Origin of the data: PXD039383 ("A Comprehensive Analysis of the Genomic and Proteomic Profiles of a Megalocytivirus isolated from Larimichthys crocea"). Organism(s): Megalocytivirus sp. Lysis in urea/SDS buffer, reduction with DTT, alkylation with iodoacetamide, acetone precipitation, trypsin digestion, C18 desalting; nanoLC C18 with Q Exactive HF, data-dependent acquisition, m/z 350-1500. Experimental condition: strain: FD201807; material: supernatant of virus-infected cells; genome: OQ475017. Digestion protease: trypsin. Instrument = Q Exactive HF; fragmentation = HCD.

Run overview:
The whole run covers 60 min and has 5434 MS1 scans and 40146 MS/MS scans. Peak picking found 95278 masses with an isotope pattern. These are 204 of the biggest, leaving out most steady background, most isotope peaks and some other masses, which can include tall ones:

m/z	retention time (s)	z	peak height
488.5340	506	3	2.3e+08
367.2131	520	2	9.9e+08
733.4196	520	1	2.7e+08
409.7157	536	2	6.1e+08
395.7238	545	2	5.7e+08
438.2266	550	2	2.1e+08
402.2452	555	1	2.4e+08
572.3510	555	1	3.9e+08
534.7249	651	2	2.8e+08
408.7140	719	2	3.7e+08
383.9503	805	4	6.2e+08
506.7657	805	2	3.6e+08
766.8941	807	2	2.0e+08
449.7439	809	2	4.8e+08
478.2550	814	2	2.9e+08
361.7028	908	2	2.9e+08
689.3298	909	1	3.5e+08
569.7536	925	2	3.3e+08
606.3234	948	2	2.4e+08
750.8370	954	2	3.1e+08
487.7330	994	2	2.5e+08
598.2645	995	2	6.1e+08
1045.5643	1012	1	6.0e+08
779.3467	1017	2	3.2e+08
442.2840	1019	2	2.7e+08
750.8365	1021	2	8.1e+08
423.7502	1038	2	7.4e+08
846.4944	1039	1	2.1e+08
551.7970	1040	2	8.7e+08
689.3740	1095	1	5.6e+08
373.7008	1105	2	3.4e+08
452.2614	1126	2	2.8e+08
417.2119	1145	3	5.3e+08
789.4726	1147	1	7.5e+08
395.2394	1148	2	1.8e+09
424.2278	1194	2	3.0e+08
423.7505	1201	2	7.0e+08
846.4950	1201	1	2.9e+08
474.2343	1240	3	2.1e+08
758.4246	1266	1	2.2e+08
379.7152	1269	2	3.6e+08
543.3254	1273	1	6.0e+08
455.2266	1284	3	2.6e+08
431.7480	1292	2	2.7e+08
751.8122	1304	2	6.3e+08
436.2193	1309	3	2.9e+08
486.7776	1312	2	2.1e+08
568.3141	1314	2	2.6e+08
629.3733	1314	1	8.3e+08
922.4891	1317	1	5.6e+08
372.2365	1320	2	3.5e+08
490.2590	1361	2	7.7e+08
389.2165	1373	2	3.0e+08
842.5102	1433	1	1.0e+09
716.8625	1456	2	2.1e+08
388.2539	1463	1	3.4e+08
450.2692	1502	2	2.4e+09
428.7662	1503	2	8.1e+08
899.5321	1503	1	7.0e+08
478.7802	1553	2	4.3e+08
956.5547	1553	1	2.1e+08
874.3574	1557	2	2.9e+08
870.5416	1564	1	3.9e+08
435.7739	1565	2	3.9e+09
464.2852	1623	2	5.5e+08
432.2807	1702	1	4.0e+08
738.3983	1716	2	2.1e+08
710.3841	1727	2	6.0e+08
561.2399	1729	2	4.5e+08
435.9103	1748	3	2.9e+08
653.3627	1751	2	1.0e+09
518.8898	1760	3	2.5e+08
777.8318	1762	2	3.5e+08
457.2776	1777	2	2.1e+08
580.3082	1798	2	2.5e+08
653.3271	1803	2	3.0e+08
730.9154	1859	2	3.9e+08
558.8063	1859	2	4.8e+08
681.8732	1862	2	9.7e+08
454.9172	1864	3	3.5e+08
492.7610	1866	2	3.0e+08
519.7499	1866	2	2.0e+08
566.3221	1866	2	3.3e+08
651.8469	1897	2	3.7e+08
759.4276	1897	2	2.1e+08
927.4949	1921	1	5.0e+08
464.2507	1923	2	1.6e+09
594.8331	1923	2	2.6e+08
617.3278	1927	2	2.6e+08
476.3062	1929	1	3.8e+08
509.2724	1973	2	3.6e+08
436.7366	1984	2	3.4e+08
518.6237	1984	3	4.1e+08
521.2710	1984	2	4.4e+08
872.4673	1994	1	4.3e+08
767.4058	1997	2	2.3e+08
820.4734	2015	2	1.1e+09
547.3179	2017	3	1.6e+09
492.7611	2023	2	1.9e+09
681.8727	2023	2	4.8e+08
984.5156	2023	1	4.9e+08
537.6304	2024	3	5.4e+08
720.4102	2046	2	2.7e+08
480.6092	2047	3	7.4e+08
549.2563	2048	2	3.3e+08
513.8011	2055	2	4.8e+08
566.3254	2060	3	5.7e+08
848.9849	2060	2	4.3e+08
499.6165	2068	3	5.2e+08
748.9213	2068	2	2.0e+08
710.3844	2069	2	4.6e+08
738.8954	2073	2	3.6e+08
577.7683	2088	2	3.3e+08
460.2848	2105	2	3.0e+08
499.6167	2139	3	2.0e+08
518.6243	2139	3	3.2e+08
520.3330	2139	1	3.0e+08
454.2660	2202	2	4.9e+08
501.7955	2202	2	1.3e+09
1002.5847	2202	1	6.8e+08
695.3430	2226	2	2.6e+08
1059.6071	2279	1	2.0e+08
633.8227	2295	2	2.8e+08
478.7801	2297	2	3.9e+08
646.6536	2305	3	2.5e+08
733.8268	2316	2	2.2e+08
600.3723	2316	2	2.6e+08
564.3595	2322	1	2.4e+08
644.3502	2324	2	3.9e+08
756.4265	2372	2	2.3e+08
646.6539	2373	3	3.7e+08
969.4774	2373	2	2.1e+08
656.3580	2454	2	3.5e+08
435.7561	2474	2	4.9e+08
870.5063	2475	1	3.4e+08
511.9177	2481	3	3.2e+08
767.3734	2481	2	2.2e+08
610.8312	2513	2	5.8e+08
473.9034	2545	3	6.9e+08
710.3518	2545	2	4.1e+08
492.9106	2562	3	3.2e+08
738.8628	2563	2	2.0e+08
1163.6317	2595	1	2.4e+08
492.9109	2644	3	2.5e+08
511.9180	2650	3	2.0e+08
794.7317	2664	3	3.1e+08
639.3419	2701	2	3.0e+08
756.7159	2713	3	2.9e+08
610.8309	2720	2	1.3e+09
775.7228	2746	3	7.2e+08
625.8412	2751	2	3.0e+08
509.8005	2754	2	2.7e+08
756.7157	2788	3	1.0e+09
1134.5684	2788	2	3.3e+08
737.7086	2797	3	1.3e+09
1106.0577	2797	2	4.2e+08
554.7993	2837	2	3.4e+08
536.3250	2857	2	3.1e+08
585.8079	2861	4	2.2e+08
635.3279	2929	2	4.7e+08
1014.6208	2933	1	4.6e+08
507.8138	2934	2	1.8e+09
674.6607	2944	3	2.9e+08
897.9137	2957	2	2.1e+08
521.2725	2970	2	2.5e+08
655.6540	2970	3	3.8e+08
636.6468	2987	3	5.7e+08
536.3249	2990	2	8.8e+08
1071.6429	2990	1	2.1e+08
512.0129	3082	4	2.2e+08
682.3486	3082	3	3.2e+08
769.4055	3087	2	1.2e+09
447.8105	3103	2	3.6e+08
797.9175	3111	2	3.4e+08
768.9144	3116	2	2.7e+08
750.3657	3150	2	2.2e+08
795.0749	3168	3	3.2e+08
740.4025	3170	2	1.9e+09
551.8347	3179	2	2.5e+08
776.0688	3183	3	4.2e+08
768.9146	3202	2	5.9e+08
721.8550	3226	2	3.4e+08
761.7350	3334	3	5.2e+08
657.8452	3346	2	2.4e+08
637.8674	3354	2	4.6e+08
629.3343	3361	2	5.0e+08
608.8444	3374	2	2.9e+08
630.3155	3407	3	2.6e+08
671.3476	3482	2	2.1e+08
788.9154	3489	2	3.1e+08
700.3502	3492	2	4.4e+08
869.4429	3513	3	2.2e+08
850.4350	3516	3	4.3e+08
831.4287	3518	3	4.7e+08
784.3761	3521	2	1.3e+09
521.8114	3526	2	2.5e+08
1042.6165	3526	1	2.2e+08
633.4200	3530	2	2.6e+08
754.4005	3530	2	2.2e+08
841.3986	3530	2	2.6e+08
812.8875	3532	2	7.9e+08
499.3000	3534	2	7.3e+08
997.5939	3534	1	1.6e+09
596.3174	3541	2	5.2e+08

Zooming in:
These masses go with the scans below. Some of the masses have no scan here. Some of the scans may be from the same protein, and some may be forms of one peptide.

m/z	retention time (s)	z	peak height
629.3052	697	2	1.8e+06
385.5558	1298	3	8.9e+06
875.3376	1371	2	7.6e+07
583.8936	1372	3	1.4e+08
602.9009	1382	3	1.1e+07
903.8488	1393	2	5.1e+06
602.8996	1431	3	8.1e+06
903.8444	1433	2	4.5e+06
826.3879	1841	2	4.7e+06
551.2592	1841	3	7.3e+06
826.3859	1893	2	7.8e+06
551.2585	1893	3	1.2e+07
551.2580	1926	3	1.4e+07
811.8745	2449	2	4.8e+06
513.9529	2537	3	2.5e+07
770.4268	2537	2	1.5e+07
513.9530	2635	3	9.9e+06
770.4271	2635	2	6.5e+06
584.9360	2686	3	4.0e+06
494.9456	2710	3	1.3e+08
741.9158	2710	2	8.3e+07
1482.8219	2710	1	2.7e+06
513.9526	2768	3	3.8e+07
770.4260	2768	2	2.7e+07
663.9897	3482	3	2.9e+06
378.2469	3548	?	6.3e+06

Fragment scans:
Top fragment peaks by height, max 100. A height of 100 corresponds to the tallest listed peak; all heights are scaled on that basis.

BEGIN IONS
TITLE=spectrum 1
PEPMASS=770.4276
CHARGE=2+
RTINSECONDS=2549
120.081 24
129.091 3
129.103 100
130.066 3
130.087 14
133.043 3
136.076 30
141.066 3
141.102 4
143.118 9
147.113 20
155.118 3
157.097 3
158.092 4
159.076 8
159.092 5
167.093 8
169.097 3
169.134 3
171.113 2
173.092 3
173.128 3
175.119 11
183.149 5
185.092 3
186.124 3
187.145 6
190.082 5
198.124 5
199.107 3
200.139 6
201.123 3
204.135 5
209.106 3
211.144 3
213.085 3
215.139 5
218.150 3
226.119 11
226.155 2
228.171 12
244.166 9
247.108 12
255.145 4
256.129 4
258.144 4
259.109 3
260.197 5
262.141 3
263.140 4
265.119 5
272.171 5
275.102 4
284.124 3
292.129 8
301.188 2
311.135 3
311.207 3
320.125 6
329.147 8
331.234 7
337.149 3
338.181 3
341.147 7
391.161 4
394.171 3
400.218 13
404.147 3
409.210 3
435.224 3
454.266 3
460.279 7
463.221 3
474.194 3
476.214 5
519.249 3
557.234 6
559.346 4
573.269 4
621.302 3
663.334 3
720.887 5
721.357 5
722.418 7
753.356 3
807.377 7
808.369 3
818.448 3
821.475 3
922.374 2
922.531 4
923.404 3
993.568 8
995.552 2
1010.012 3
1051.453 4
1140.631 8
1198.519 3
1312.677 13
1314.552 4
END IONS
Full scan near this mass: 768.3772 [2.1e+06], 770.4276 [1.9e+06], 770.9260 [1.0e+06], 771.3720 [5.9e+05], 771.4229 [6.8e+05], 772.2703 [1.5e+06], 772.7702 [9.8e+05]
Labelled peaks:
147.113 → y1 +K
260.197 → y2 +I
331.234 → y3 +A
460.279 → y4 +E
559.346 → y5 +V
722.418 → y6 +Y
821.475 → y7 +V
922.531 → y8 +T
993.568 → y9 +A
1140.631 → y10 +F
1312.677 → y11 +D[Carbamidomethyl]
720.887 → y12++ +K
228.171 → b2 +VK
400.218 → b3 +D[Carbamidomethyl]
818.448 → b7
129.103 → y1-H2O
130.087 → y1-NH3
211.144 → b2-NH3
391.161 → int. D[Carbamidomethyl]FA
435.224 → int. ATVY
463.221 → int. YVEA
120.081 → imm. F
136.076 → imm. Y
Interpretation: VKD[Carbamidomethyl]FATVYVEAIK
P(correct): 90%

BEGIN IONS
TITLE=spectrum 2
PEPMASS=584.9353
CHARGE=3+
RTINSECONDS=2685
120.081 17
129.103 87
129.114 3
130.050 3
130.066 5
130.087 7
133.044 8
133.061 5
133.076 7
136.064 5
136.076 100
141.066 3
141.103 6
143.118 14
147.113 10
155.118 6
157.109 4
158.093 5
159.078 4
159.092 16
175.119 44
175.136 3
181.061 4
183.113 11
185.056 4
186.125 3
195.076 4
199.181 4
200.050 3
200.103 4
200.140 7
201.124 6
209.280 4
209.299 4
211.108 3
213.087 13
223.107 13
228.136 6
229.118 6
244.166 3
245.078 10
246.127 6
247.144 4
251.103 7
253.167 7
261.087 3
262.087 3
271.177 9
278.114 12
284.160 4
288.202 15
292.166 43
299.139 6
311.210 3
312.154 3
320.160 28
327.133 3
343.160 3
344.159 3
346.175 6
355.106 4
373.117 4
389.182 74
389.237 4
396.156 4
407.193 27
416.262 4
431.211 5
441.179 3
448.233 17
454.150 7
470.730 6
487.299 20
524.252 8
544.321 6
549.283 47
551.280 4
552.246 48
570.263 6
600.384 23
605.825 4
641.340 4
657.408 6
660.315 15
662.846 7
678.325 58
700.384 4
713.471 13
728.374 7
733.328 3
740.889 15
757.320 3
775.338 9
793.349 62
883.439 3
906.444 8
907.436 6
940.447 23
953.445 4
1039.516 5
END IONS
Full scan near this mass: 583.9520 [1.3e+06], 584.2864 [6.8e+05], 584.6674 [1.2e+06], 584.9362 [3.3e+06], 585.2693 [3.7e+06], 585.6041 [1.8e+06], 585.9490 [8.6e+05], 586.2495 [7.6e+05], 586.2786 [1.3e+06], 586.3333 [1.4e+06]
Labelled peaks:
175.119 → y1 +R
288.202 → y2 +I
448.233 → y3 +C[Carbamidomethyl]
549.283 → y4 +T
678.325 → y5 +E
793.349 → y6 +D
906.444 → y7 +L
320.160 → b2 +[Carbamidomethyl]-VY
407.193 → b3 +S
570.263 → b4 +Y
733.328 → b5 +Y
157.109 → y1-H2O
158.093 → y1-NH3
271.177 → y2-NH3
431.211 → y3-NH3
660.315 → y5-H2O
775.338 → y6-H2O
389.182 → b3-H2O
552.246 → b4-H2O
129.103 → a1
292.166 → a2
200.140 → int. NL-CO
201.124 → int. LD-CO
223.107 → int. YS-CO
228.136 → int. NL
229.118 → int. LD
245.078 → int. DE
251.103 → int. YS
262.087 → int. TC[Carbamidomethyl]
278.114 → int. YN
299.139 → int. YY-CO
327.133 → int. YY
343.160 → int. NLD
441.179 → int. YYN
129.114 → imm. R
133.044 → imm. C(cam)
136.076 → imm. Y
Interpretation: [Carbamidomethyl]-VYSYYNLDETC[Carbamidomethyl]IR
P(correct): 75%

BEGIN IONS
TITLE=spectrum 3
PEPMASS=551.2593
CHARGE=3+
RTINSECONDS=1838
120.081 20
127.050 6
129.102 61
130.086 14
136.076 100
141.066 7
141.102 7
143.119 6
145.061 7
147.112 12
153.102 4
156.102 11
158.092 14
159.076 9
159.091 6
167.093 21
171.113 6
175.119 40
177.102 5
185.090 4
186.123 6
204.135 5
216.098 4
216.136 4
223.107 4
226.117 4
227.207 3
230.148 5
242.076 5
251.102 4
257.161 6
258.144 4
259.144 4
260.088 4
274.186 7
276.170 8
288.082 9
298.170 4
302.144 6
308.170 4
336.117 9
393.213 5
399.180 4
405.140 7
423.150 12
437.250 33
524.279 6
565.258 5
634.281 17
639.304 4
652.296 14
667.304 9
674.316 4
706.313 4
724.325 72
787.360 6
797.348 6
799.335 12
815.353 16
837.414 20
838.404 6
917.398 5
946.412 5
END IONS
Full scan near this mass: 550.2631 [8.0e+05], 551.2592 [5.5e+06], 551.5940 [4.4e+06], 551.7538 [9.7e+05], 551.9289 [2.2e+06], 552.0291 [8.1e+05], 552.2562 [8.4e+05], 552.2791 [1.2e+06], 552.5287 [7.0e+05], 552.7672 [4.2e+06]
Labelled peaks:
175.119 → y1 +R
274.186 → y2 +V
437.250 → y3 +Y
667.304 → y5 +DD
724.325 → y6 +G
837.414 → y7 +L
230.148 → b2 +KT
393.213 → b3 +Y
565.258 → b4 +D[Carbamidomethyl]
652.296 → b5 +S
815.353 → b6 +Y
158.092 → y1-NH3
257.161 → y2-NH3
706.313 → y6-H2O
634.281 → b5-H2O
797.348 → b6-H2O
399.180 → b6-H2O++
787.360 → a6
143.119 → int. LG-CO
171.113 → int. LG
223.107 → int. SY-CO
242.076 → int. D[Carbamidomethyl]S-H2O
251.102 → int. SY
260.088 → int. D[Carbamidomethyl]S
288.082 → int. GDD
336.117 → int. YD[Carbamidomethyl]
405.140 → int. YD[Carbamidomethyl]S-H2O
423.150 → int. YD[Carbamidomethyl]S
136.076 → imm. Y
Interpretation: KTYD[Carbamidomethyl]SYLGDDYVR
P(correct): 90%

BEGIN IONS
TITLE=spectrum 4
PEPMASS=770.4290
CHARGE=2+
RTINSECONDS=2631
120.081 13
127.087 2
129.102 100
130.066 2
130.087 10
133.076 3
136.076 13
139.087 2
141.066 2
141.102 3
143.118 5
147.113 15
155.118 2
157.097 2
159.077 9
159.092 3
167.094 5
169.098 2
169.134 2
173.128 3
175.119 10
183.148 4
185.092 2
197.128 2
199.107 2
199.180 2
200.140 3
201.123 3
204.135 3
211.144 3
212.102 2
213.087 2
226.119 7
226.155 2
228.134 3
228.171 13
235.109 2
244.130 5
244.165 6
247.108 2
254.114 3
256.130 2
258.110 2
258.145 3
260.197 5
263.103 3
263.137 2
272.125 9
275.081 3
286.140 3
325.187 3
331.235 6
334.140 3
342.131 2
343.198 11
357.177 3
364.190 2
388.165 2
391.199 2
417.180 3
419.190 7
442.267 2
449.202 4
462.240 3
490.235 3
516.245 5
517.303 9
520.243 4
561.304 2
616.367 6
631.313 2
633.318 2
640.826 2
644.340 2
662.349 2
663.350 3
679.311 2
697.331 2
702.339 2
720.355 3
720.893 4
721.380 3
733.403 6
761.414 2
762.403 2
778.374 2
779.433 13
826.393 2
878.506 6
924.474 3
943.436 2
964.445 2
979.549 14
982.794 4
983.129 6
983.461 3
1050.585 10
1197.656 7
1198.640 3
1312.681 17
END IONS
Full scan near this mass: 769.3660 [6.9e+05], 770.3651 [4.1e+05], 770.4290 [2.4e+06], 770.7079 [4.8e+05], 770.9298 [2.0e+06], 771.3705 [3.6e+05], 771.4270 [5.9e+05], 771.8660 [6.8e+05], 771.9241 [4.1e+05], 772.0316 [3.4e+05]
Same precursor as scan 1. A modification may sit on another residue here, which would move the fragments between the two sites. Recurring here: that scan's b2, y1, y2, y3, y11 and y12++.
Labelled peaks:
147.113 → y1 +K
260.197 → y2 +I
331.235 → y3 +A
517.303 → y4 +E[Carbamidomethyl]
616.367 → y5 +V
779.433 → y6 +Y
878.506 → y7 +V
979.549 → y8 +T
1050.585 → y9 +A
1197.656 → y10 +F
1312.681 → y11 +D
720.893 → y12++ +K
228.171 → b2 +VK
343.198 → b3 +D
561.304 → b5 +FA
662.349 → b6 +T
761.414 → b7 +V
640.826 → b11++
129.102 → y1-H2O
130.087 → y1-NH3
762.403 → y6-NH3
211.144 → b2-NH3
325.187 → b3-H2O
644.340 → b6-H2O
334.140 → int. DFA
357.177 → int. VE[Carbamidomethyl]A
364.190 → int. TVY
391.199 → int. KDF
449.202 → int. YVE[Carbamidomethyl]
520.243 → int. YVE[Carbamidomethyl]A
120.081 → imm. F
136.076 → imm. Y
Interpretation: VKDFATVYVE[Carbamidomethyl]AIK
P(correct): 90%

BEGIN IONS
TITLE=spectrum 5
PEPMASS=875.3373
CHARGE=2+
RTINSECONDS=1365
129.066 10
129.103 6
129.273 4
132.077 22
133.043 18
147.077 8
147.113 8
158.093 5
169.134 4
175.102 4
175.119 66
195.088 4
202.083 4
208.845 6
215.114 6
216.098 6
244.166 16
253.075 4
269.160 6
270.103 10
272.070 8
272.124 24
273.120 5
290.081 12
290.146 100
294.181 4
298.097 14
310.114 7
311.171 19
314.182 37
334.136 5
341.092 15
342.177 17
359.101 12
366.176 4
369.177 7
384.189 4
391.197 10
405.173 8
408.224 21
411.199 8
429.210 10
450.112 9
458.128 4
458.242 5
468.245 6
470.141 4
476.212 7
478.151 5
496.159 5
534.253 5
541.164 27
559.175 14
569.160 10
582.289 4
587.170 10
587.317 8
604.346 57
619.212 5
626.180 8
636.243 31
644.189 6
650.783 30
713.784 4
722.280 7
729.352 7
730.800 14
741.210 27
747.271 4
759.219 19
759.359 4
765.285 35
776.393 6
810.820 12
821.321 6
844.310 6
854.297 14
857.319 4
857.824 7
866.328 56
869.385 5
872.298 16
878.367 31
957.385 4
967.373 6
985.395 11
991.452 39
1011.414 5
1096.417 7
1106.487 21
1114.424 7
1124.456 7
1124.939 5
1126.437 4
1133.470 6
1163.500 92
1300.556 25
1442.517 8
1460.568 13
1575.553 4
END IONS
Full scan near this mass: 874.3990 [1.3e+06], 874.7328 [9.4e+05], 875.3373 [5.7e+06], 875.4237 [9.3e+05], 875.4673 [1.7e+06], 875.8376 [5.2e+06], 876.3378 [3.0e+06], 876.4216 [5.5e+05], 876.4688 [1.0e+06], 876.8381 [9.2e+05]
Labelled peaks:
175.119 → y1 +R
290.146 → y2 +D
405.173 → y3 +D
476.212 → y4 +A
636.243 → y5 +C[Carbamidomethyl]
765.285 → y6 +E
878.367 → y7 +L
991.452 → y8 +L
1106.487 → y9 +D
1163.500 → y10 +G
1300.556 → y11 +H
650.783 → y11++
730.800 → y12++ +C[Carbamidomethyl]
810.820 → y13++ +C[Carbamidomethyl]
290.081 → b2 +EC[Carbamidomethyl]
450.112 → b3 +C[Carbamidomethyl]
587.170 → b4 +H
644.189 → b5 +G
759.219 → b6 +D
872.298 → b7 +L
985.395 → b8 +L
1114.424 → b9 +E
1575.553 → b13
158.093 → y1-NH3
273.120 → y2-NH3
619.212 → y5-NH3
747.271 → y6-H2O
722.280 → y12-NH3++
272.070 → b2-H2O
569.160 → b4-H2O
626.180 → b5-H2O
741.210 → b6-H2O
854.297 → b7-H2O
967.373 → b8-H2O
1096.417 → b9-H2O
1442.517 → b12-H2O
559.175 → a4
844.310 → a7
866.328 → parent-H2O++
195.088 → int. HG
270.103 → int. C[Carbamidomethyl]H-CO
298.097 → int. C[Carbamidomethyl]H
310.114 → int. HGD
458.128 → int. C[Carbamidomethyl]C[Carbamidomethyl]H
133.043 → imm. C(cam)
Interpretation: EC[Carbamidomethyl]C[Carbamidomethyl]HGDLLEC[Carbamidomethyl]ADDR
P(correct): 99%

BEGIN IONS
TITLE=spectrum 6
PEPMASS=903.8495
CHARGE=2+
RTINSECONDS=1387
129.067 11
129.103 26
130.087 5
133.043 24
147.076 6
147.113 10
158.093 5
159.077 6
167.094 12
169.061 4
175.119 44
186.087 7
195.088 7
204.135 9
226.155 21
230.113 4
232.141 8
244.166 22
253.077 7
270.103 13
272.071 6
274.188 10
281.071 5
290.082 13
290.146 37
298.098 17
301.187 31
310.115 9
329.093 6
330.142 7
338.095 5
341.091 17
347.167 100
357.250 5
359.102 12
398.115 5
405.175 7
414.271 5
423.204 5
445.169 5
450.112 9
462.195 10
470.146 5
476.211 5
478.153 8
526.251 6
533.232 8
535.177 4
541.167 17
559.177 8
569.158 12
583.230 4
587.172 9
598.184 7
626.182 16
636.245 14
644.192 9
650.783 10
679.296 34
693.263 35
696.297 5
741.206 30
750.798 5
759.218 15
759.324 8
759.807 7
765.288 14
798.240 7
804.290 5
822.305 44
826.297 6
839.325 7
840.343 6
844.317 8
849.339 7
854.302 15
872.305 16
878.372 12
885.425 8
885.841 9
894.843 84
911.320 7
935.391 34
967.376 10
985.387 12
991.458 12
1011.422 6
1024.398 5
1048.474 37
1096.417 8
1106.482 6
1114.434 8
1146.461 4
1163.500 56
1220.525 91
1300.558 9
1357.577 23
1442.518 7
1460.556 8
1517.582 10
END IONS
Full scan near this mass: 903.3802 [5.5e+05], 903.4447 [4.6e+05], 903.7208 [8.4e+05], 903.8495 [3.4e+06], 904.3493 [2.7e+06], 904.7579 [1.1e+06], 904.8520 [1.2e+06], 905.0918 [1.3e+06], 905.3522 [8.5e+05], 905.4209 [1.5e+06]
Compared with scan 5, the neutral mass is about 57.02 Da heavier. The peaks in common include scan 5's b3, b4, b5, b6, b7, b8, b9 and y1. Shifted by that mass: that scan's y2 to 347.167, y3 to 462.195, y4 to 533.232, y5 to 693.263, y6 to 822.305.
Labelled peaks:
175.119 → y1 +R
347.167 → y2 +D[Carbamidomethyl]
462.195 → y3 +D
533.232 → y4 +A
693.263 → y5 +C[Carbamidomethyl]
822.305 → y6 +E
935.391 → y7 +L
1048.474 → y8 +L
1163.500 → y9 +D
1220.525 → y10 +G
1357.577 → y11 +H
679.296 → y11++
839.325 → y13++ +C[Carbamidomethyl]C[Carbamidomethyl]
290.082 → b2 +EC[Carbamidomethyl]
450.112 → b3 +C[Carbamidomethyl]
587.172 → b4 +H
644.192 → b5 +G
759.218 → b6 +D
872.305 → b7 +L
985.387 → b8 +L
1114.434 → b9 +E
158.093 → y1-NH3
330.142 → y2-NH3
445.169 → y3-NH3
804.290 → y6-H2O
750.798 → y12-NH3++
272.071 → b2-H2O
569.158 → b4-H2O
626.182 → b5-H2O
741.206 → b6-H2O
854.302 → b7-H2O
967.376 → b8-H2O
1096.417 → b9-H2O
1442.518 → b12-H2O
559.177 → a4
894.843 → parent-H2O++
167.094 → int. HG-CO
195.088 → int. HG
270.103 → int. C[Carbamidomethyl]H-CO
298.098 → int. C[Carbamidomethyl]H
310.115 → int. HGD
470.146 → int. C[Carbamidomethyl]HGD
133.043 → imm. C(cam)
Interpretation: EC[Carbamidomethyl]C[Carbamidomethyl]HGDLLEC[Carbamidomethyl]ADD[Carbamidomethyl]R
P(correct): 70%

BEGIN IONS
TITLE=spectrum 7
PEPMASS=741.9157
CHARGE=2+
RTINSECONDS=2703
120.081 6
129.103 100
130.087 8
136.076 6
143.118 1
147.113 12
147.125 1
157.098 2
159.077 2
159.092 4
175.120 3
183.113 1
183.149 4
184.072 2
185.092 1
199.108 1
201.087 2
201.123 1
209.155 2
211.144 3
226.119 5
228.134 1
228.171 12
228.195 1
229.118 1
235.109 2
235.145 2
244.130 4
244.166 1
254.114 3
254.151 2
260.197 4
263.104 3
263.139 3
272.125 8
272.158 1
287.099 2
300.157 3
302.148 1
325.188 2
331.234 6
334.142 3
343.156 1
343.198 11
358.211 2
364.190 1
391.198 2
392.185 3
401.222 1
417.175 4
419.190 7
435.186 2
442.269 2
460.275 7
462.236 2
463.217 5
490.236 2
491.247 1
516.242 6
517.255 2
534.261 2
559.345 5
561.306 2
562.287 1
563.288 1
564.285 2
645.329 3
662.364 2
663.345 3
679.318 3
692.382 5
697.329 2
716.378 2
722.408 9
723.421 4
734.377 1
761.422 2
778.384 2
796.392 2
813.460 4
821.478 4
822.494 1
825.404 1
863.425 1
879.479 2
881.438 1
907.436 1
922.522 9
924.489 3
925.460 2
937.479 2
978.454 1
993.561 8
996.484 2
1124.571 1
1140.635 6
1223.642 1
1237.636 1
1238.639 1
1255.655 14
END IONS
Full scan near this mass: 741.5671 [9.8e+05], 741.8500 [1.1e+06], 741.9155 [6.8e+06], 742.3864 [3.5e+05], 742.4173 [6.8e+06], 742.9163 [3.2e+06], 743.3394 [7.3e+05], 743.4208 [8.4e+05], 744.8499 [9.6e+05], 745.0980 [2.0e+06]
Compared with scan 1, this peptide measures about 57.02 Da lighter. The peaks in common include scan 1's y3, y4, y5, y6, y7, y8, y9 and y10. Shifted by that mass, divided by the ion's charge: that scan's b3 to 343.198, b7 to 761.422, y11 to 1255.655, y12++ to 692.382.
Labelled peaks:
147.113 → y1 +K
260.197 → y2 +I
331.234 → y3 +A
460.275 → y4 +E
559.345 → y5 +V
722.408 → y6 +Y
821.478 → y7 +V
922.522 → y8 +T
993.561 → y9 +A
1140.635 → y10 +F
1255.655 → y11 +D
692.382 → y12++ +K
228.171 → b2 +VK
343.198 → b3 +D
561.306 → b5 +FA
761.422 → b7 +TV
924.489 → b8 +Y
1223.642 → b11 +VEA
129.103 → y1-H2O
130.087 → y1-NH3
442.269 → y4-H2O
1237.636 → y11-H2O
1238.639 → y11-NH3
211.144 → b2-NH3
325.188 → b3-H2O
645.329 → b6-NH3
300.157 → int. VEA
334.142 → int. DFA
364.190 → int. TVY
391.198 → int. KDF
392.185 → int. YVE
435.186 → int. DFAT
462.236 → int. KDFA
463.217 → int. YVEA
491.247 → int. VYVE
120.081 → imm. F
136.076 → imm. Y
Interpretation: VKDFATVYVEAIK
P(correct): 99%

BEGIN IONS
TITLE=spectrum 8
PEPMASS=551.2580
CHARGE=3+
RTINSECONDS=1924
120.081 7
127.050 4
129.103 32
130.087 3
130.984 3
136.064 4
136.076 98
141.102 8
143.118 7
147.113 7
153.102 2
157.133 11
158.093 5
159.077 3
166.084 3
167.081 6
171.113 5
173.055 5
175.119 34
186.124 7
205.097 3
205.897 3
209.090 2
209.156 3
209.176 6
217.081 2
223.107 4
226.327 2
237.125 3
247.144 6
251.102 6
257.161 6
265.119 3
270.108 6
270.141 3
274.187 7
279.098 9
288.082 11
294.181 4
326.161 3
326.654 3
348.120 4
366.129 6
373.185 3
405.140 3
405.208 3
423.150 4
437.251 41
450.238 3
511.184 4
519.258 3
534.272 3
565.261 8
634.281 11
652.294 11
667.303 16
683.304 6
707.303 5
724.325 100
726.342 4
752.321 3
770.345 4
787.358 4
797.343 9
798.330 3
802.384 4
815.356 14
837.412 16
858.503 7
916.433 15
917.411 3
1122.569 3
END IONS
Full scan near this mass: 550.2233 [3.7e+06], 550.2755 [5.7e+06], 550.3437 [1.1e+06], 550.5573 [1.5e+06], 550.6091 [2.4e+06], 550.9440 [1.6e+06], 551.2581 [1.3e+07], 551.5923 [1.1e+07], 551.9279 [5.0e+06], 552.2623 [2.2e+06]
The same precursor as scan 3. A modification may sit on another residue here, which would move the fragments between the two sites. Shared peaks include that scan's b5, b6, y1, y2, y3, y5, y6 and y7.
Labelled peaks:
175.119 → y1 +R
274.187 → y2 +V
437.251 → y3 +Y
667.303 → y5 +DD
724.325 → y6 +G
837.412 → y7 +L
683.304 → y11++
186.124 → b1 +[Carbamidomethyl]-K
450.238 → b3 +TY
565.261 → b4 +D
652.294 → b5 +S
326.654 → b5++
815.356 → b6 +Y
158.093 → y1-NH3
257.161 → y2-NH3
534.272 → y4-H2O
707.303 → y6-NH3
634.281 → b5-H2O
797.343 → b6-H2O
798.330 → b6-NH3
787.358 → a6
143.118 → int. LG-CO
171.113 → int. LG
173.055 → int. GD
223.107 → int. SY-CO
237.125 → int. TY-CO
251.102 → int. SY
265.119 → int. TY
279.098 → int. YD
288.082 → int. GDD
348.120 → int. YDS-H2O
366.129 → int. YDS
136.076 → imm. Y
Interpretation: [Carbamidomethyl]-KTYDSYLGDDYVR
P(correct): 70%
Close rivals: K[Carbamidomethyl]TYDSYLGDDYVR, probability 10%; KTYD[Carbamidomethyl]SYLGDDYVR, probability 5%
Same sequence; the site is what is uncertain.

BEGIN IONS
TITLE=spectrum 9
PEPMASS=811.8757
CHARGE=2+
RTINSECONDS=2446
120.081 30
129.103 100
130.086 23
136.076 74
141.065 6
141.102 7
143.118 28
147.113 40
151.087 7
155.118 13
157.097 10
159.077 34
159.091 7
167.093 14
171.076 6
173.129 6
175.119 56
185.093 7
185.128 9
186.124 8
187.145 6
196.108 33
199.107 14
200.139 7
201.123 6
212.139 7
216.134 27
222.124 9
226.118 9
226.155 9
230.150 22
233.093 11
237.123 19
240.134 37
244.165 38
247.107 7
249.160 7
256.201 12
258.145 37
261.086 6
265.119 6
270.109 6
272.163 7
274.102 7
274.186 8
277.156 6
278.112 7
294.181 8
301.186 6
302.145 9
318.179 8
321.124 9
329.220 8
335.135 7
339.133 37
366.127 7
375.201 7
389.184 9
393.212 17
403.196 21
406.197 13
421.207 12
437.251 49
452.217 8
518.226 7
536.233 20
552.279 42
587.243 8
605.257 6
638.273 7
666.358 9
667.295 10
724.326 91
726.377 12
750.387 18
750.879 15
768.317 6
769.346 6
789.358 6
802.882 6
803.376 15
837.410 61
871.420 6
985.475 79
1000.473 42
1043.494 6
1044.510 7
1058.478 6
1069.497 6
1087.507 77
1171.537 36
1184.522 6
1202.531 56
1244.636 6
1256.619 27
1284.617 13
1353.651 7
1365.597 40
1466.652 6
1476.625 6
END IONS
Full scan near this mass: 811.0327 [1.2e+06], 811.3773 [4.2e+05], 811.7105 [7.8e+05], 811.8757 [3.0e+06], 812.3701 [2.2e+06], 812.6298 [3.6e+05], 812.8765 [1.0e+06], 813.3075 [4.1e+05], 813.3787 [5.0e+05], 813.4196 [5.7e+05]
Against scan 3, the neutral mass is about 29.02 Da lighter. The peaks in common include that scan's y1, y2, y3, y6 and y7. Moved by the same mass: scan 3's b4 to 536.233.
Labelled peaks:
175.119 → y1 +R
274.186 → y2 +V
437.251 → y3 +Y
552.279 → y4 +D
724.326 → y6 +GD
837.410 → y7 +L
1000.473 → y8 +Y
1087.507 → y9 +S
1202.531 → y10 +D
1365.597 → y11 +Y
1466.652 → y12 +T
157.097 → b1 +[Formyl]-K
258.145 → b2 +T
421.207 → b3 +Y
536.233 → b4 +D
1069.497 → y9-H2O
1184.522 → y10-H2O
240.134 → b2-H2O
403.196 → b3-H2O
518.226 → b4-H2O
605.257 → b5-H2O
768.317 → b6-H2O
129.103 → a1
230.150 → a2
393.212 → a3
237.123 → int. TY-CO
247.107 → int. TY-H2O
249.160 → int. YL-CO
265.119 → int. TY
277.156 → int. YL
366.127 → int. YDS
136.076 → imm. Y
Interpretation: [Formyl]-KTYDSYLGDDYVR
P(correct): 90%

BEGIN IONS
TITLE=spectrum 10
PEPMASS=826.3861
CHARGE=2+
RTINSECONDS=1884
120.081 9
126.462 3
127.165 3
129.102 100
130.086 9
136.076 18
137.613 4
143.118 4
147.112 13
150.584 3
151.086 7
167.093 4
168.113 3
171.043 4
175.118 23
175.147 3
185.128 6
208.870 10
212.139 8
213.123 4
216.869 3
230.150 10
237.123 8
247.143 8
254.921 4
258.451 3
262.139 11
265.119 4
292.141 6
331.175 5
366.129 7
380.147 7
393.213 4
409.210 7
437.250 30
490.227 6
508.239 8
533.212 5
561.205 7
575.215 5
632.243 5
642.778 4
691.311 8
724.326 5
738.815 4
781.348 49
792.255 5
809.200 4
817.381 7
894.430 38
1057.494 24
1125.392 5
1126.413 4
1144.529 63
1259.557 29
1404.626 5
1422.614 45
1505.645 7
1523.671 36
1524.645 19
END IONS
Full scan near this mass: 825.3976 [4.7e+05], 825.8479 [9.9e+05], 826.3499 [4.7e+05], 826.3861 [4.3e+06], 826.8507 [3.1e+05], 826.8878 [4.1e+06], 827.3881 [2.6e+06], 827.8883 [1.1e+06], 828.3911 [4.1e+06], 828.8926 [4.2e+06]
Labelled peaks:
175.118 → y1 +R
437.250 → y3 +YV
724.326 → y5 +D[Carbamidomethyl]D
781.348 → y6 +G
894.430 → y7 +L
1057.494 → y8 +Y
1144.529 → y9 +S
1259.557 → y10 +D
1422.614 → y11 +Y
1523.671 → y12 +T
230.150 → b2 +KT
393.213 → b3 +Y
508.239 → b4 +D
1505.645 → y12-H2O
212.139 → b2-H2O
213.123 → b2-NH3
490.227 → b4-H2O
817.381 → parent-H2O++
237.123 → int. TY-CO
265.119 → int. TY
366.129 → int. YDS
380.147 → int. TYD
136.076 → imm. Y
Interpretation: KTYDSYLGD[Carbamidomethyl]DYVR
P(correct): 40%
Close rivals: KTYDSYLGDD[Carbamidomethyl]YVR, probability 35%
Same sequence; the site is what is uncertain.

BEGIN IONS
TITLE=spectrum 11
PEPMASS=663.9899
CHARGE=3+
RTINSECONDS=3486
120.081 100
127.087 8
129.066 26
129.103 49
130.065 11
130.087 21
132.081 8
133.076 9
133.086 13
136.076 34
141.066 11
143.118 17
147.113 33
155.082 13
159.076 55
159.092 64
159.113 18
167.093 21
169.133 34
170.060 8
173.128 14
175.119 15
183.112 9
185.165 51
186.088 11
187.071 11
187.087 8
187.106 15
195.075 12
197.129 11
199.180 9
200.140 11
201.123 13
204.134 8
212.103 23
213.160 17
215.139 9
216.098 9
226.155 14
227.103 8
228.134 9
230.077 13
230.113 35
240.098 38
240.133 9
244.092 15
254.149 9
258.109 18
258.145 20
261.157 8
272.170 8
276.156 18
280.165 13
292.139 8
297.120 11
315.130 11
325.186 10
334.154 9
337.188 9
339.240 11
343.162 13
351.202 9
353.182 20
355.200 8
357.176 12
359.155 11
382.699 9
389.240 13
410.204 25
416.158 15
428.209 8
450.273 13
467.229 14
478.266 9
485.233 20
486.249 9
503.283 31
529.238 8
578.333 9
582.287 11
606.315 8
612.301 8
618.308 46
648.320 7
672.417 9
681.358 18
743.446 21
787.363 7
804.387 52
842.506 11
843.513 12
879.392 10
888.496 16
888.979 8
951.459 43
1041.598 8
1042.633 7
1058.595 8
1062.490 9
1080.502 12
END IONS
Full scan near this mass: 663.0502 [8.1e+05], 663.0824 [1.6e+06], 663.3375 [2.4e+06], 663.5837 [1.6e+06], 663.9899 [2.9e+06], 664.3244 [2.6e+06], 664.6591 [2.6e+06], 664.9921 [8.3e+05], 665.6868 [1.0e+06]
Labelled peaks:
147.113 → y1 +K
276.156 → y2 +E
389.240 → y3 +L
503.283 → y4 +N
618.308 → y5 +D
804.387 → y6 +W
951.459 → y7 +F
1080.502 → y8 +E
315.130 → b2 +E[Carbamidomethyl]Q
428.209 → b3 +L
485.233 → b4 +G
582.287 → b5 +P
681.358 → b6 +V
129.103 → y1-H2O
130.087 → y1-NH3
258.145 → y2-H2O
787.363 → y6-NH3
1062.490 → y8-H2O
297.120 → b2-H2O
410.204 → b3-H2O
467.229 → b4-H2O
159.076 → a1
254.149 → int. GPV
343.162 → int. DNL
355.200 → int. GPVT
357.176 → int. NLE
359.155 → int. TQE
416.158 → int. WDN
529.238 → int. WDNL
120.081 → imm. F
159.092 → imm. W
Interpretation: E[Carbamidomethyl]QLGPVTQEFWDNLEK
P(correct): 45%
Close rivals: [Carbamidomethyl]-EQLGPVTQEFWDNLEK, probability 40%
Same sequence; the site is what is uncertain.

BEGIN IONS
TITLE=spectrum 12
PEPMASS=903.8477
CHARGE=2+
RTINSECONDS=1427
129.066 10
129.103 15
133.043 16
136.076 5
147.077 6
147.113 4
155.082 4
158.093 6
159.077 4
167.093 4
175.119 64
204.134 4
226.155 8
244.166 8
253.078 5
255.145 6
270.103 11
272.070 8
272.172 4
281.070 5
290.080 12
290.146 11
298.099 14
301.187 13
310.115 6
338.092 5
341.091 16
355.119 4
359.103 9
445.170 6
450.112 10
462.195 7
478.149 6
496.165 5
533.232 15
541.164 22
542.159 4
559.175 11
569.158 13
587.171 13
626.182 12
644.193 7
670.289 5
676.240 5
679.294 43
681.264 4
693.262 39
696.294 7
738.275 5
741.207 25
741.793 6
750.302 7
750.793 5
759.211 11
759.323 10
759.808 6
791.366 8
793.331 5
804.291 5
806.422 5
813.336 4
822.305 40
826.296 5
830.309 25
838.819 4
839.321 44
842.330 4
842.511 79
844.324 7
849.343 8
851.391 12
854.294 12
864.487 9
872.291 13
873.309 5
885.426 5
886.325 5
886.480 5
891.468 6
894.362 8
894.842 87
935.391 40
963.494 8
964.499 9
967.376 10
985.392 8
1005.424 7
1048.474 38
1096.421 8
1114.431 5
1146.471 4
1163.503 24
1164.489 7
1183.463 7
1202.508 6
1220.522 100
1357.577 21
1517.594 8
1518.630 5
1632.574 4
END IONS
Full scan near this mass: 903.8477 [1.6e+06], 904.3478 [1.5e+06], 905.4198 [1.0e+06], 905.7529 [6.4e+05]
Against scan 5, this peptide measures about 57.02 Da heavier. Shared peaks include that scan's b2, b3, b4, b5, b8, b9, y1 and y2. Moved by the same mass: that scan's b13 to 1632.574, y3 to 462.195, y4 to 533.232, y5 to 693.262, y6 to 822.305.
Labelled peaks:
175.119 → y1 +R
290.146 → y2 +D
462.195 → y3 +D[Carbamidomethyl]
533.232 → y4 +A
693.262 → y5 +C[Carbamidomethyl]
822.305 → y6 +E
935.391 → y7 +L
1048.474 → y8 +L
1163.503 → y9 +D
1220.522 → y10 +G
1357.577 → y11 +H
679.294 → y11++
839.321 → y13++ +C[Carbamidomethyl]C[Carbamidomethyl]
290.080 → b2 +EC[Carbamidomethyl]
450.112 → b3 +C[Carbamidomethyl]
587.171 → b4 +H
644.193 → b5 +G
985.392 → b8 +DLL
1114.431 → b9 +E
1632.574 → b13
158.093 → y1-NH3
445.170 → y3-NH3
676.240 → y5-NH3
804.291 → y6-H2O
1146.471 → y9-NH3
1202.508 → y10-H2O
670.289 → y11-H2O++
750.302 → y12-H2O++
750.793 → y12-NH3++
272.070 → b2-H2O
569.158 → b4-H2O
626.182 → b5-H2O
741.207 → b6-H2O
854.294 → b7-H2O
967.376 → b8-H2O
1096.421 → b9-H2O
559.175 → a4
894.842 → parent-H2O++
270.103 → int. C[Carbamidomethyl]H-CO
298.099 → int. C[Carbamidomethyl]H
310.115 → int. HGD
355.119 → int. C[Carbamidomethyl]HG
133.043 → imm. C(cam)
Interpretation: EC[Carbamidomethyl]C[Carbamidomethyl]HGDLLEC[Carbamidomethyl]AD[Carbamidomethyl]DR
P(correct): 85%
Close rivals: EC[Carbamidomethyl]C[Carbamidomethyl]HGDLLEC[Carbamidomethyl]ADD[Carbamidomethyl]R, probability 5%
Same sequence; the site is what is uncertain.

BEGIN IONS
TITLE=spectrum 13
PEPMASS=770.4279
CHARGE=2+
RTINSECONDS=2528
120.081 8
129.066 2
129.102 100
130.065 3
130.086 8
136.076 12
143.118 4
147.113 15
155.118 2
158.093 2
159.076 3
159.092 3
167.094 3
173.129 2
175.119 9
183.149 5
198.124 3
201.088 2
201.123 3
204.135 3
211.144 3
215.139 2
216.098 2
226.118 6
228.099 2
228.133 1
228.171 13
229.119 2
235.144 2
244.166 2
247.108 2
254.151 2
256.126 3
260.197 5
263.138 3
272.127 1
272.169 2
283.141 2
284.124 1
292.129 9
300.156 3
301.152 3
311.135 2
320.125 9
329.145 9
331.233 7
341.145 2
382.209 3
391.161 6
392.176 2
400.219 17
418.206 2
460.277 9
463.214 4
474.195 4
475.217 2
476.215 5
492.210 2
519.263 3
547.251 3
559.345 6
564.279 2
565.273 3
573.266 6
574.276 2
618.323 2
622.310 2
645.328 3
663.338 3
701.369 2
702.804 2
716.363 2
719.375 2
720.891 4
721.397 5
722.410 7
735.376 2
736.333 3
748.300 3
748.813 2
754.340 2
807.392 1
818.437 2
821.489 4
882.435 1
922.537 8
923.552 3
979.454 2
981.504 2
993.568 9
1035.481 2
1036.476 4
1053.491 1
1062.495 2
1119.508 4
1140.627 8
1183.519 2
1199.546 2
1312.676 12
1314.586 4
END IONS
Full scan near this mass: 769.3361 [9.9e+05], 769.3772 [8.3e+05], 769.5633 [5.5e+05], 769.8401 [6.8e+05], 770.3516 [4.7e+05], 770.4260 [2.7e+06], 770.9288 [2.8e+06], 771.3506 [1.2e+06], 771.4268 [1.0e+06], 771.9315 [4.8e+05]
Same precursor as scan 1 and at about the same time. Recurring here: that scan's y3, y4, y5, y6, y9, y10, y11 and y12++.
Labelled peaks:
147.113 → y1 +K
260.197 → y2 +I
331.233 → y3 +A
460.277 → y4 +E
559.345 → y5 +V
722.410 → y6 +Y
993.568 → y9 +ATV
1140.627 → y10 +F
1312.676 → y11 +D[Carbamidomethyl]
720.891 → y12++ +K
228.171 → b2 +VK
400.219 → b3 +D[Carbamidomethyl]
618.323 → b5 +FA
719.375 → b6 +T
818.437 → b7 +V
981.504 → b8 +Y
129.102 → y1-H2O
130.086 → y1-NH3
211.144 → b2-NH3
382.209 → b3-H2O
701.369 → b6-H2O
300.156 → int. VEA
391.161 → int. D[Carbamidomethyl]FA
492.210 → int. D[Carbamidomethyl]FAT
120.081 → imm. F
136.076 → imm. Y
721.397 → y12++ M+1
Interpretation: VKD[Carbamidomethyl]FATVYVEAIK
P(correct): 90%

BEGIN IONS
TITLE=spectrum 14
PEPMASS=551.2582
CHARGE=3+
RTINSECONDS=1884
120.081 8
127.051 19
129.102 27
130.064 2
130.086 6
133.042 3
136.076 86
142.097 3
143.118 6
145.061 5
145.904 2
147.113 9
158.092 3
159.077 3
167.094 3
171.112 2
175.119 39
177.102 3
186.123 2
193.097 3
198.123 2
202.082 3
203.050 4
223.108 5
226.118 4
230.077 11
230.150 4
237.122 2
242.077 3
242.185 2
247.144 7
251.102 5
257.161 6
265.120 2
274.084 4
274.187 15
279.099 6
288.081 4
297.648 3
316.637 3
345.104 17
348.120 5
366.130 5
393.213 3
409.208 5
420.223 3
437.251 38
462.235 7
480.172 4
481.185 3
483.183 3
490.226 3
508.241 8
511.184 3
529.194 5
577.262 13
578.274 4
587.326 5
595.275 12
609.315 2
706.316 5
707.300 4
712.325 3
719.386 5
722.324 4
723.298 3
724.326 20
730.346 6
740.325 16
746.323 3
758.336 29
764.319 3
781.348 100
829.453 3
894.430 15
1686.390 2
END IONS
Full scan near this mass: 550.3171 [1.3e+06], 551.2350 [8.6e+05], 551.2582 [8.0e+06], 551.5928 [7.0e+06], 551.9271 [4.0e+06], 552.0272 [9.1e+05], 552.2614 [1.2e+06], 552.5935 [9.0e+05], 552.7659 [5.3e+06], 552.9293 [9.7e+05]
Labelled peaks:
175.119 → y1 +R
274.187 → y2 +V
437.251 → y3 +Y
724.326 → y5 +D[Carbamidomethyl]D
781.348 → y6 +G
894.430 → y7 +L
230.150 → b2 +KT
393.213 → b3 +Y
508.241 → b4 +D
595.275 → b5 +S
758.336 → b6 +Y
158.092 → y1-NH3
257.161 → y2-NH3
420.223 → y3-NH3
706.316 → y5-H2O
707.300 → y5-NH3
764.319 → y6-NH3
490.226 → b4-H2O
577.262 → b5-H2O
740.325 → b6-H2O
730.346 → a6
143.118 → int. LG-CO
171.112 → int. LG
202.082 → int. GD[Carbamidomethyl]-CO
223.108 → int. SY-CO
230.077 → int. GD[Carbamidomethyl]
237.122 → int. TY-CO
251.102 → int. SY
265.120 → int. TY
279.099 → int. YD
288.081 → int. D[Carbamidomethyl]D
345.104 → int. GD[Carbamidomethyl]D
348.120 → int. YDS-H2O
366.130 → int. YDS
529.194 → int. YDSY
136.076 → imm. Y
Interpretation: KTYDSYLGD[Carbamidomethyl]DYVR
P(correct): 40%
Close rivals: KTYDSYLGDD[Carbamidomethyl]YVR, probability 35%
Same sequence; the site is what is uncertain.

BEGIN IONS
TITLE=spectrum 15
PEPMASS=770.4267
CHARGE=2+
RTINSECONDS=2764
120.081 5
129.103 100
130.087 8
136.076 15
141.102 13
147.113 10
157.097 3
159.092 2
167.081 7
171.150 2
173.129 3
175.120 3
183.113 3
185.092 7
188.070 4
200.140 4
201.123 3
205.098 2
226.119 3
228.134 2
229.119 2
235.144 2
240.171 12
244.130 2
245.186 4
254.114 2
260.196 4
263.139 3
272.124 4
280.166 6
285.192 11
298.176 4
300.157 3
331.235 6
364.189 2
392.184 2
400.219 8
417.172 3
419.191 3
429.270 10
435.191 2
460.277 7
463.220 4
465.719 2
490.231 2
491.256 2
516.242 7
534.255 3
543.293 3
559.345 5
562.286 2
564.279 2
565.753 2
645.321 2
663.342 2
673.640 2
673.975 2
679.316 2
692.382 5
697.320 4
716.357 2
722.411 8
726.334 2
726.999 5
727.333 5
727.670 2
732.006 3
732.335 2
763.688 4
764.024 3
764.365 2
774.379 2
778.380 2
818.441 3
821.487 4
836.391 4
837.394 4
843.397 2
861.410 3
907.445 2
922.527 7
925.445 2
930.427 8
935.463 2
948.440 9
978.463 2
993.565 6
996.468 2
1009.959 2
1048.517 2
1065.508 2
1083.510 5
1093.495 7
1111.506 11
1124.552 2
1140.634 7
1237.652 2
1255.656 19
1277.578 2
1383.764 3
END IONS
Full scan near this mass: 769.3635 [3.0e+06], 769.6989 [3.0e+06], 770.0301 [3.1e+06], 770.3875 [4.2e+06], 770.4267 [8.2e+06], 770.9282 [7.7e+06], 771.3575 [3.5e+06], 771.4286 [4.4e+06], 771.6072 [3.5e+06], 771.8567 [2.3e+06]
Same precursor as scan 1, but 4 min later. A modification may sit on another residue here, which would move the fragments between the two sites. The peaks in common include scan 1's y3, y4, y5, y6, y7, y8, y9 and y10.
Labelled peaks:
147.113 → y1 +K
260.196 → y2 +I
331.235 → y3 +A
460.277 → y4 +E
559.345 → y5 +V
722.411 → y6 +Y
821.487 → y7 +V
922.527 → y8 +T
993.565 → y9 +A
1140.634 → y10 +F
1255.656 → y11 +D
1383.764 → y12 +K
692.382 → y12++
157.097 → b1 +[Carbamidomethyl]-V
285.192 → b2 +K
400.219 → b3 +D
818.441 → b7
491.256 → b8++ +Y
130.087 → y1-NH3
1237.652 → y11-H2O
129.103 → a1
173.129 → int. TV-CO
183.113 → int. TV-H2O
201.123 → int. TV
229.119 → int. VE
235.144 → int. VY-CO
244.130 → int. KD
263.139 → int. VY
300.157 → int. VEA
364.189 → int. TVY
392.184 → int. YVE
435.191 → int. DFAT
463.220 → int. YVEA
120.081 → imm. F
136.076 → imm. Y
Interpretation: [Carbamidomethyl]-VKDFATVYVEAIK
P(correct): 90%

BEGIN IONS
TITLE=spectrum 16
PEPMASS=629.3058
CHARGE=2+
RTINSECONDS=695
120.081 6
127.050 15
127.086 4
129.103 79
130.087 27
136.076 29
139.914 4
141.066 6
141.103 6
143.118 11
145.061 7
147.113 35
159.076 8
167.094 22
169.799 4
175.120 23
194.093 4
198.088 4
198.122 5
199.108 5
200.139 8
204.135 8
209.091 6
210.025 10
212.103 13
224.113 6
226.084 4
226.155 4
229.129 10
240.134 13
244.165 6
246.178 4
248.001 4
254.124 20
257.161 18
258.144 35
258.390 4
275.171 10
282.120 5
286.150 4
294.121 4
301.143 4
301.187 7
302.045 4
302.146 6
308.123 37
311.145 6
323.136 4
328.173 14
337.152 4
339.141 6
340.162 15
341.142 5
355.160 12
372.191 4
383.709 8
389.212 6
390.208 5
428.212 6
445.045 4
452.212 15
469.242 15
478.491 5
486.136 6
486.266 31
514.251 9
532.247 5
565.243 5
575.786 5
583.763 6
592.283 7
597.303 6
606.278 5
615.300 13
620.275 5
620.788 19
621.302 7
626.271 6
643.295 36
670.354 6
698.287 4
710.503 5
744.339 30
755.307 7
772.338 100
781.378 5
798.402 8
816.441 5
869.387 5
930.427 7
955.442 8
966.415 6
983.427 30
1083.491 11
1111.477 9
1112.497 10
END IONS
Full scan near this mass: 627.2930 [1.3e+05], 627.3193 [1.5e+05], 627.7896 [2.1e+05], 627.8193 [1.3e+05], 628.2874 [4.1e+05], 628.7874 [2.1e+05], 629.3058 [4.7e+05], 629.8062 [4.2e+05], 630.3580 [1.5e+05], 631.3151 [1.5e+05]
Labelled peaks:
147.113 → y1 +K
275.171 → y2 +Q
389.212 → y3 +N
486.266 → y4 +P
615.300 → y5 +E
744.339 → y6 +E
930.427 → y7 +W
328.173 → b2 +[Carbamidomethyl]-NR
514.251 → b3 +W
643.295 → b4 +E
772.338 → b5 +E
869.387 → b6 +P
983.427 → b7 +N
1111.477 → b8 +Q
129.103 → y1-H2O
130.087 → y1-NH3
257.161 → y2-H2O
258.144 → y2-NH3
372.191 → y3-NH3
469.242 → y4-NH3
597.303 → y5-H2O
311.145 → b2-NH3
626.271 → b4-NH3
755.307 → b5-NH3
966.415 → b7-NH3
955.442 → a7
1083.491 → a8
620.788 → parent-NH3++
212.103 → int. PN
323.136 → int. EPN-H2O
340.162 → int. PNQ
341.142 → int. EPN
Interpretation: [Carbamidomethyl]-NRWEEPNQK
P(correct): 75%

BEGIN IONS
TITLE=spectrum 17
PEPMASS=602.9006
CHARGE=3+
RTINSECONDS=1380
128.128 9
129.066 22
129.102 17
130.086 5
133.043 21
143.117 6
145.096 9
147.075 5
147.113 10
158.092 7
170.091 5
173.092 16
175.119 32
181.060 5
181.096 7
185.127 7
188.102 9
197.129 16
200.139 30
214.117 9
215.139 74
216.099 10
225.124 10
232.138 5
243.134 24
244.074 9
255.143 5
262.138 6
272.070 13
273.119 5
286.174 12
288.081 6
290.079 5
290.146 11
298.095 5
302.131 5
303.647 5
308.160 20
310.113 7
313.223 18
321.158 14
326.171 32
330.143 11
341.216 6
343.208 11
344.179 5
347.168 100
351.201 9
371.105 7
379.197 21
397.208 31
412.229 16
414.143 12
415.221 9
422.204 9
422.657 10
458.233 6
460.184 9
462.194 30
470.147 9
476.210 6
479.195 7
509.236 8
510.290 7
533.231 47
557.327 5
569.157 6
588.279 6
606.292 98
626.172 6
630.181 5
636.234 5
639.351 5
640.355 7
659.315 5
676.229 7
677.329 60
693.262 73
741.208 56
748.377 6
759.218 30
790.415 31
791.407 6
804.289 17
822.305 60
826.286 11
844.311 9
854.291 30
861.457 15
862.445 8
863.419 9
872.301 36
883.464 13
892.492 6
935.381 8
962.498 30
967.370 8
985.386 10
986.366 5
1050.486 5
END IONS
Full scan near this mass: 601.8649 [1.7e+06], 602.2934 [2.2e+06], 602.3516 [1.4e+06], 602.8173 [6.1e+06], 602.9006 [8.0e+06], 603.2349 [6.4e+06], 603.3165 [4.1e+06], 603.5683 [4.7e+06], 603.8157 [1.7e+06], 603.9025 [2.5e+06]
The same neutral mass as scan 12, at another charge. A modification may sit on another residue here, which would move the fragments between the two sites. Shared peaks include that scan's b2, b8, y1, y3, y4, y5, y6 and y7.
Labelled peaks:
175.119 → y1 +R
347.168 → y2 +D[Carbamidomethyl]
462.194 → y3 +D
533.231 → y4 +A
693.262 → y5 +C[Carbamidomethyl]
822.305 → y6 +E
935.381 → y7 +L
290.079 → b2 +EC[Carbamidomethyl]
759.218 → b6
872.301 → b7 +L
985.386 → b8 +L
158.092 → y1-NH3
330.143 → y2-NH3
676.229 → y5-NH3
804.289 → y6-H2O
272.070 → b2-H2O
569.157 → b4-H2O
741.208 → b6-H2O
371.105 → b6-H2O++
854.291 → b7-H2O
967.370 → b8-H2O
844.311 → a7
310.113 → int. HGD
470.147 → int. C[Carbamidomethyl]HGD
133.043 → imm. C(cam)
Interpretation: EC[Carbamidomethyl]C[Carbamidomethyl]HGDLLEC[Carbamidomethyl]ADD[Carbamidomethyl]R
P(correct): 65%
Close rivals: EC[Carbamidomethyl]C[Carbamidomethyl]HGDLLEC[Carbamidomethyl]AD[Carbamidomethyl]DR, probability 5%
Same sequence; the site is what is uncertain.

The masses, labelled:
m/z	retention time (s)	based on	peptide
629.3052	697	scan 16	[Carbamidomethyl]-NRWEEPNQK (uncertain)
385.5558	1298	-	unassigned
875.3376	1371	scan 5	EC[Carbamidomethyl]C[Carbamidomethyl]HGDLLEC[Carbamidomethyl]ADDR
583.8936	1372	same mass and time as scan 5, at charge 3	EC[Carbamidomethyl]C[Carbamidomethyl]HGDLLEC[Carbamidomethyl]ADDR
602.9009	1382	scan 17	EC[Carbamidomethyl]C[Carbamidomethyl]HGDLLEC[Carbamidomethyl]ADD[Carbamidomethyl]R (uncertain)
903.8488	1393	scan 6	EC[Carbamidomethyl]C[Carbamidomethyl]HGDLLEC[Carbamidomethyl]ADD[Carbamidomethyl]R (uncertain)
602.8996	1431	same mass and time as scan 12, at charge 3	EC[Carbamidomethyl]C[Carbamidomethyl]HGDLLEC[Carbamidomethyl]AD[Carbamidomethyl]DR (site uncertain)
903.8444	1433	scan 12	EC[Carbamidomethyl]C[Carbamidomethyl]HGDLLEC[Carbamidomethyl]AD[Carbamidomethyl]DR (site uncertain)
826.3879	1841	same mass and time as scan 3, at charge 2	KTYD[Carbamidomethyl]SYLGDDYVR
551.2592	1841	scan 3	KTYD[Carbamidomethyl]SYLGDDYVR
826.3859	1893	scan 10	KTYDSYLGD[Carbamidomethyl]DYVR (only a guess)
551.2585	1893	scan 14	KTYDSYLGD[Carbamidomethyl]DYVR (only a guess)
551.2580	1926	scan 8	[Carbamidomethyl]-KTYDSYLGDDYVR (site uncertain)
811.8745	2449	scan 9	[Formyl]-KTYDSYLGDDYVR
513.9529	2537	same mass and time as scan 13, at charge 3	VKD[Carbamidomethyl]FATVYVEAIK
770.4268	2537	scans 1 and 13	VKD[Carbamidomethyl]FATVYVEAIK
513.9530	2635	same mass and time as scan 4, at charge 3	VKDFATVYVE[Carbamidomethyl]AIK
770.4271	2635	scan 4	VKDFATVYVE[Carbamidomethyl]AIK
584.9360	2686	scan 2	[Carbamidomethyl]-VYSYYNLDETC[Carbamidomethyl]IR (uncertain)
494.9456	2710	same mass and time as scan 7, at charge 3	VKDFATVYVEAIK
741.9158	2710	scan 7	VKDFATVYVEAIK
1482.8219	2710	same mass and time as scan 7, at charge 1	VKDFATVYVEAIK
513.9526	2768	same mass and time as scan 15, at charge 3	[Carbamidomethyl]-VKDFATVYVEAIK
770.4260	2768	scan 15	[Carbamidomethyl]-VKDFATVYVEAIK
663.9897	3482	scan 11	E[Carbamidomethyl]QLGPVTQEFWDNLEK (site uncertain)
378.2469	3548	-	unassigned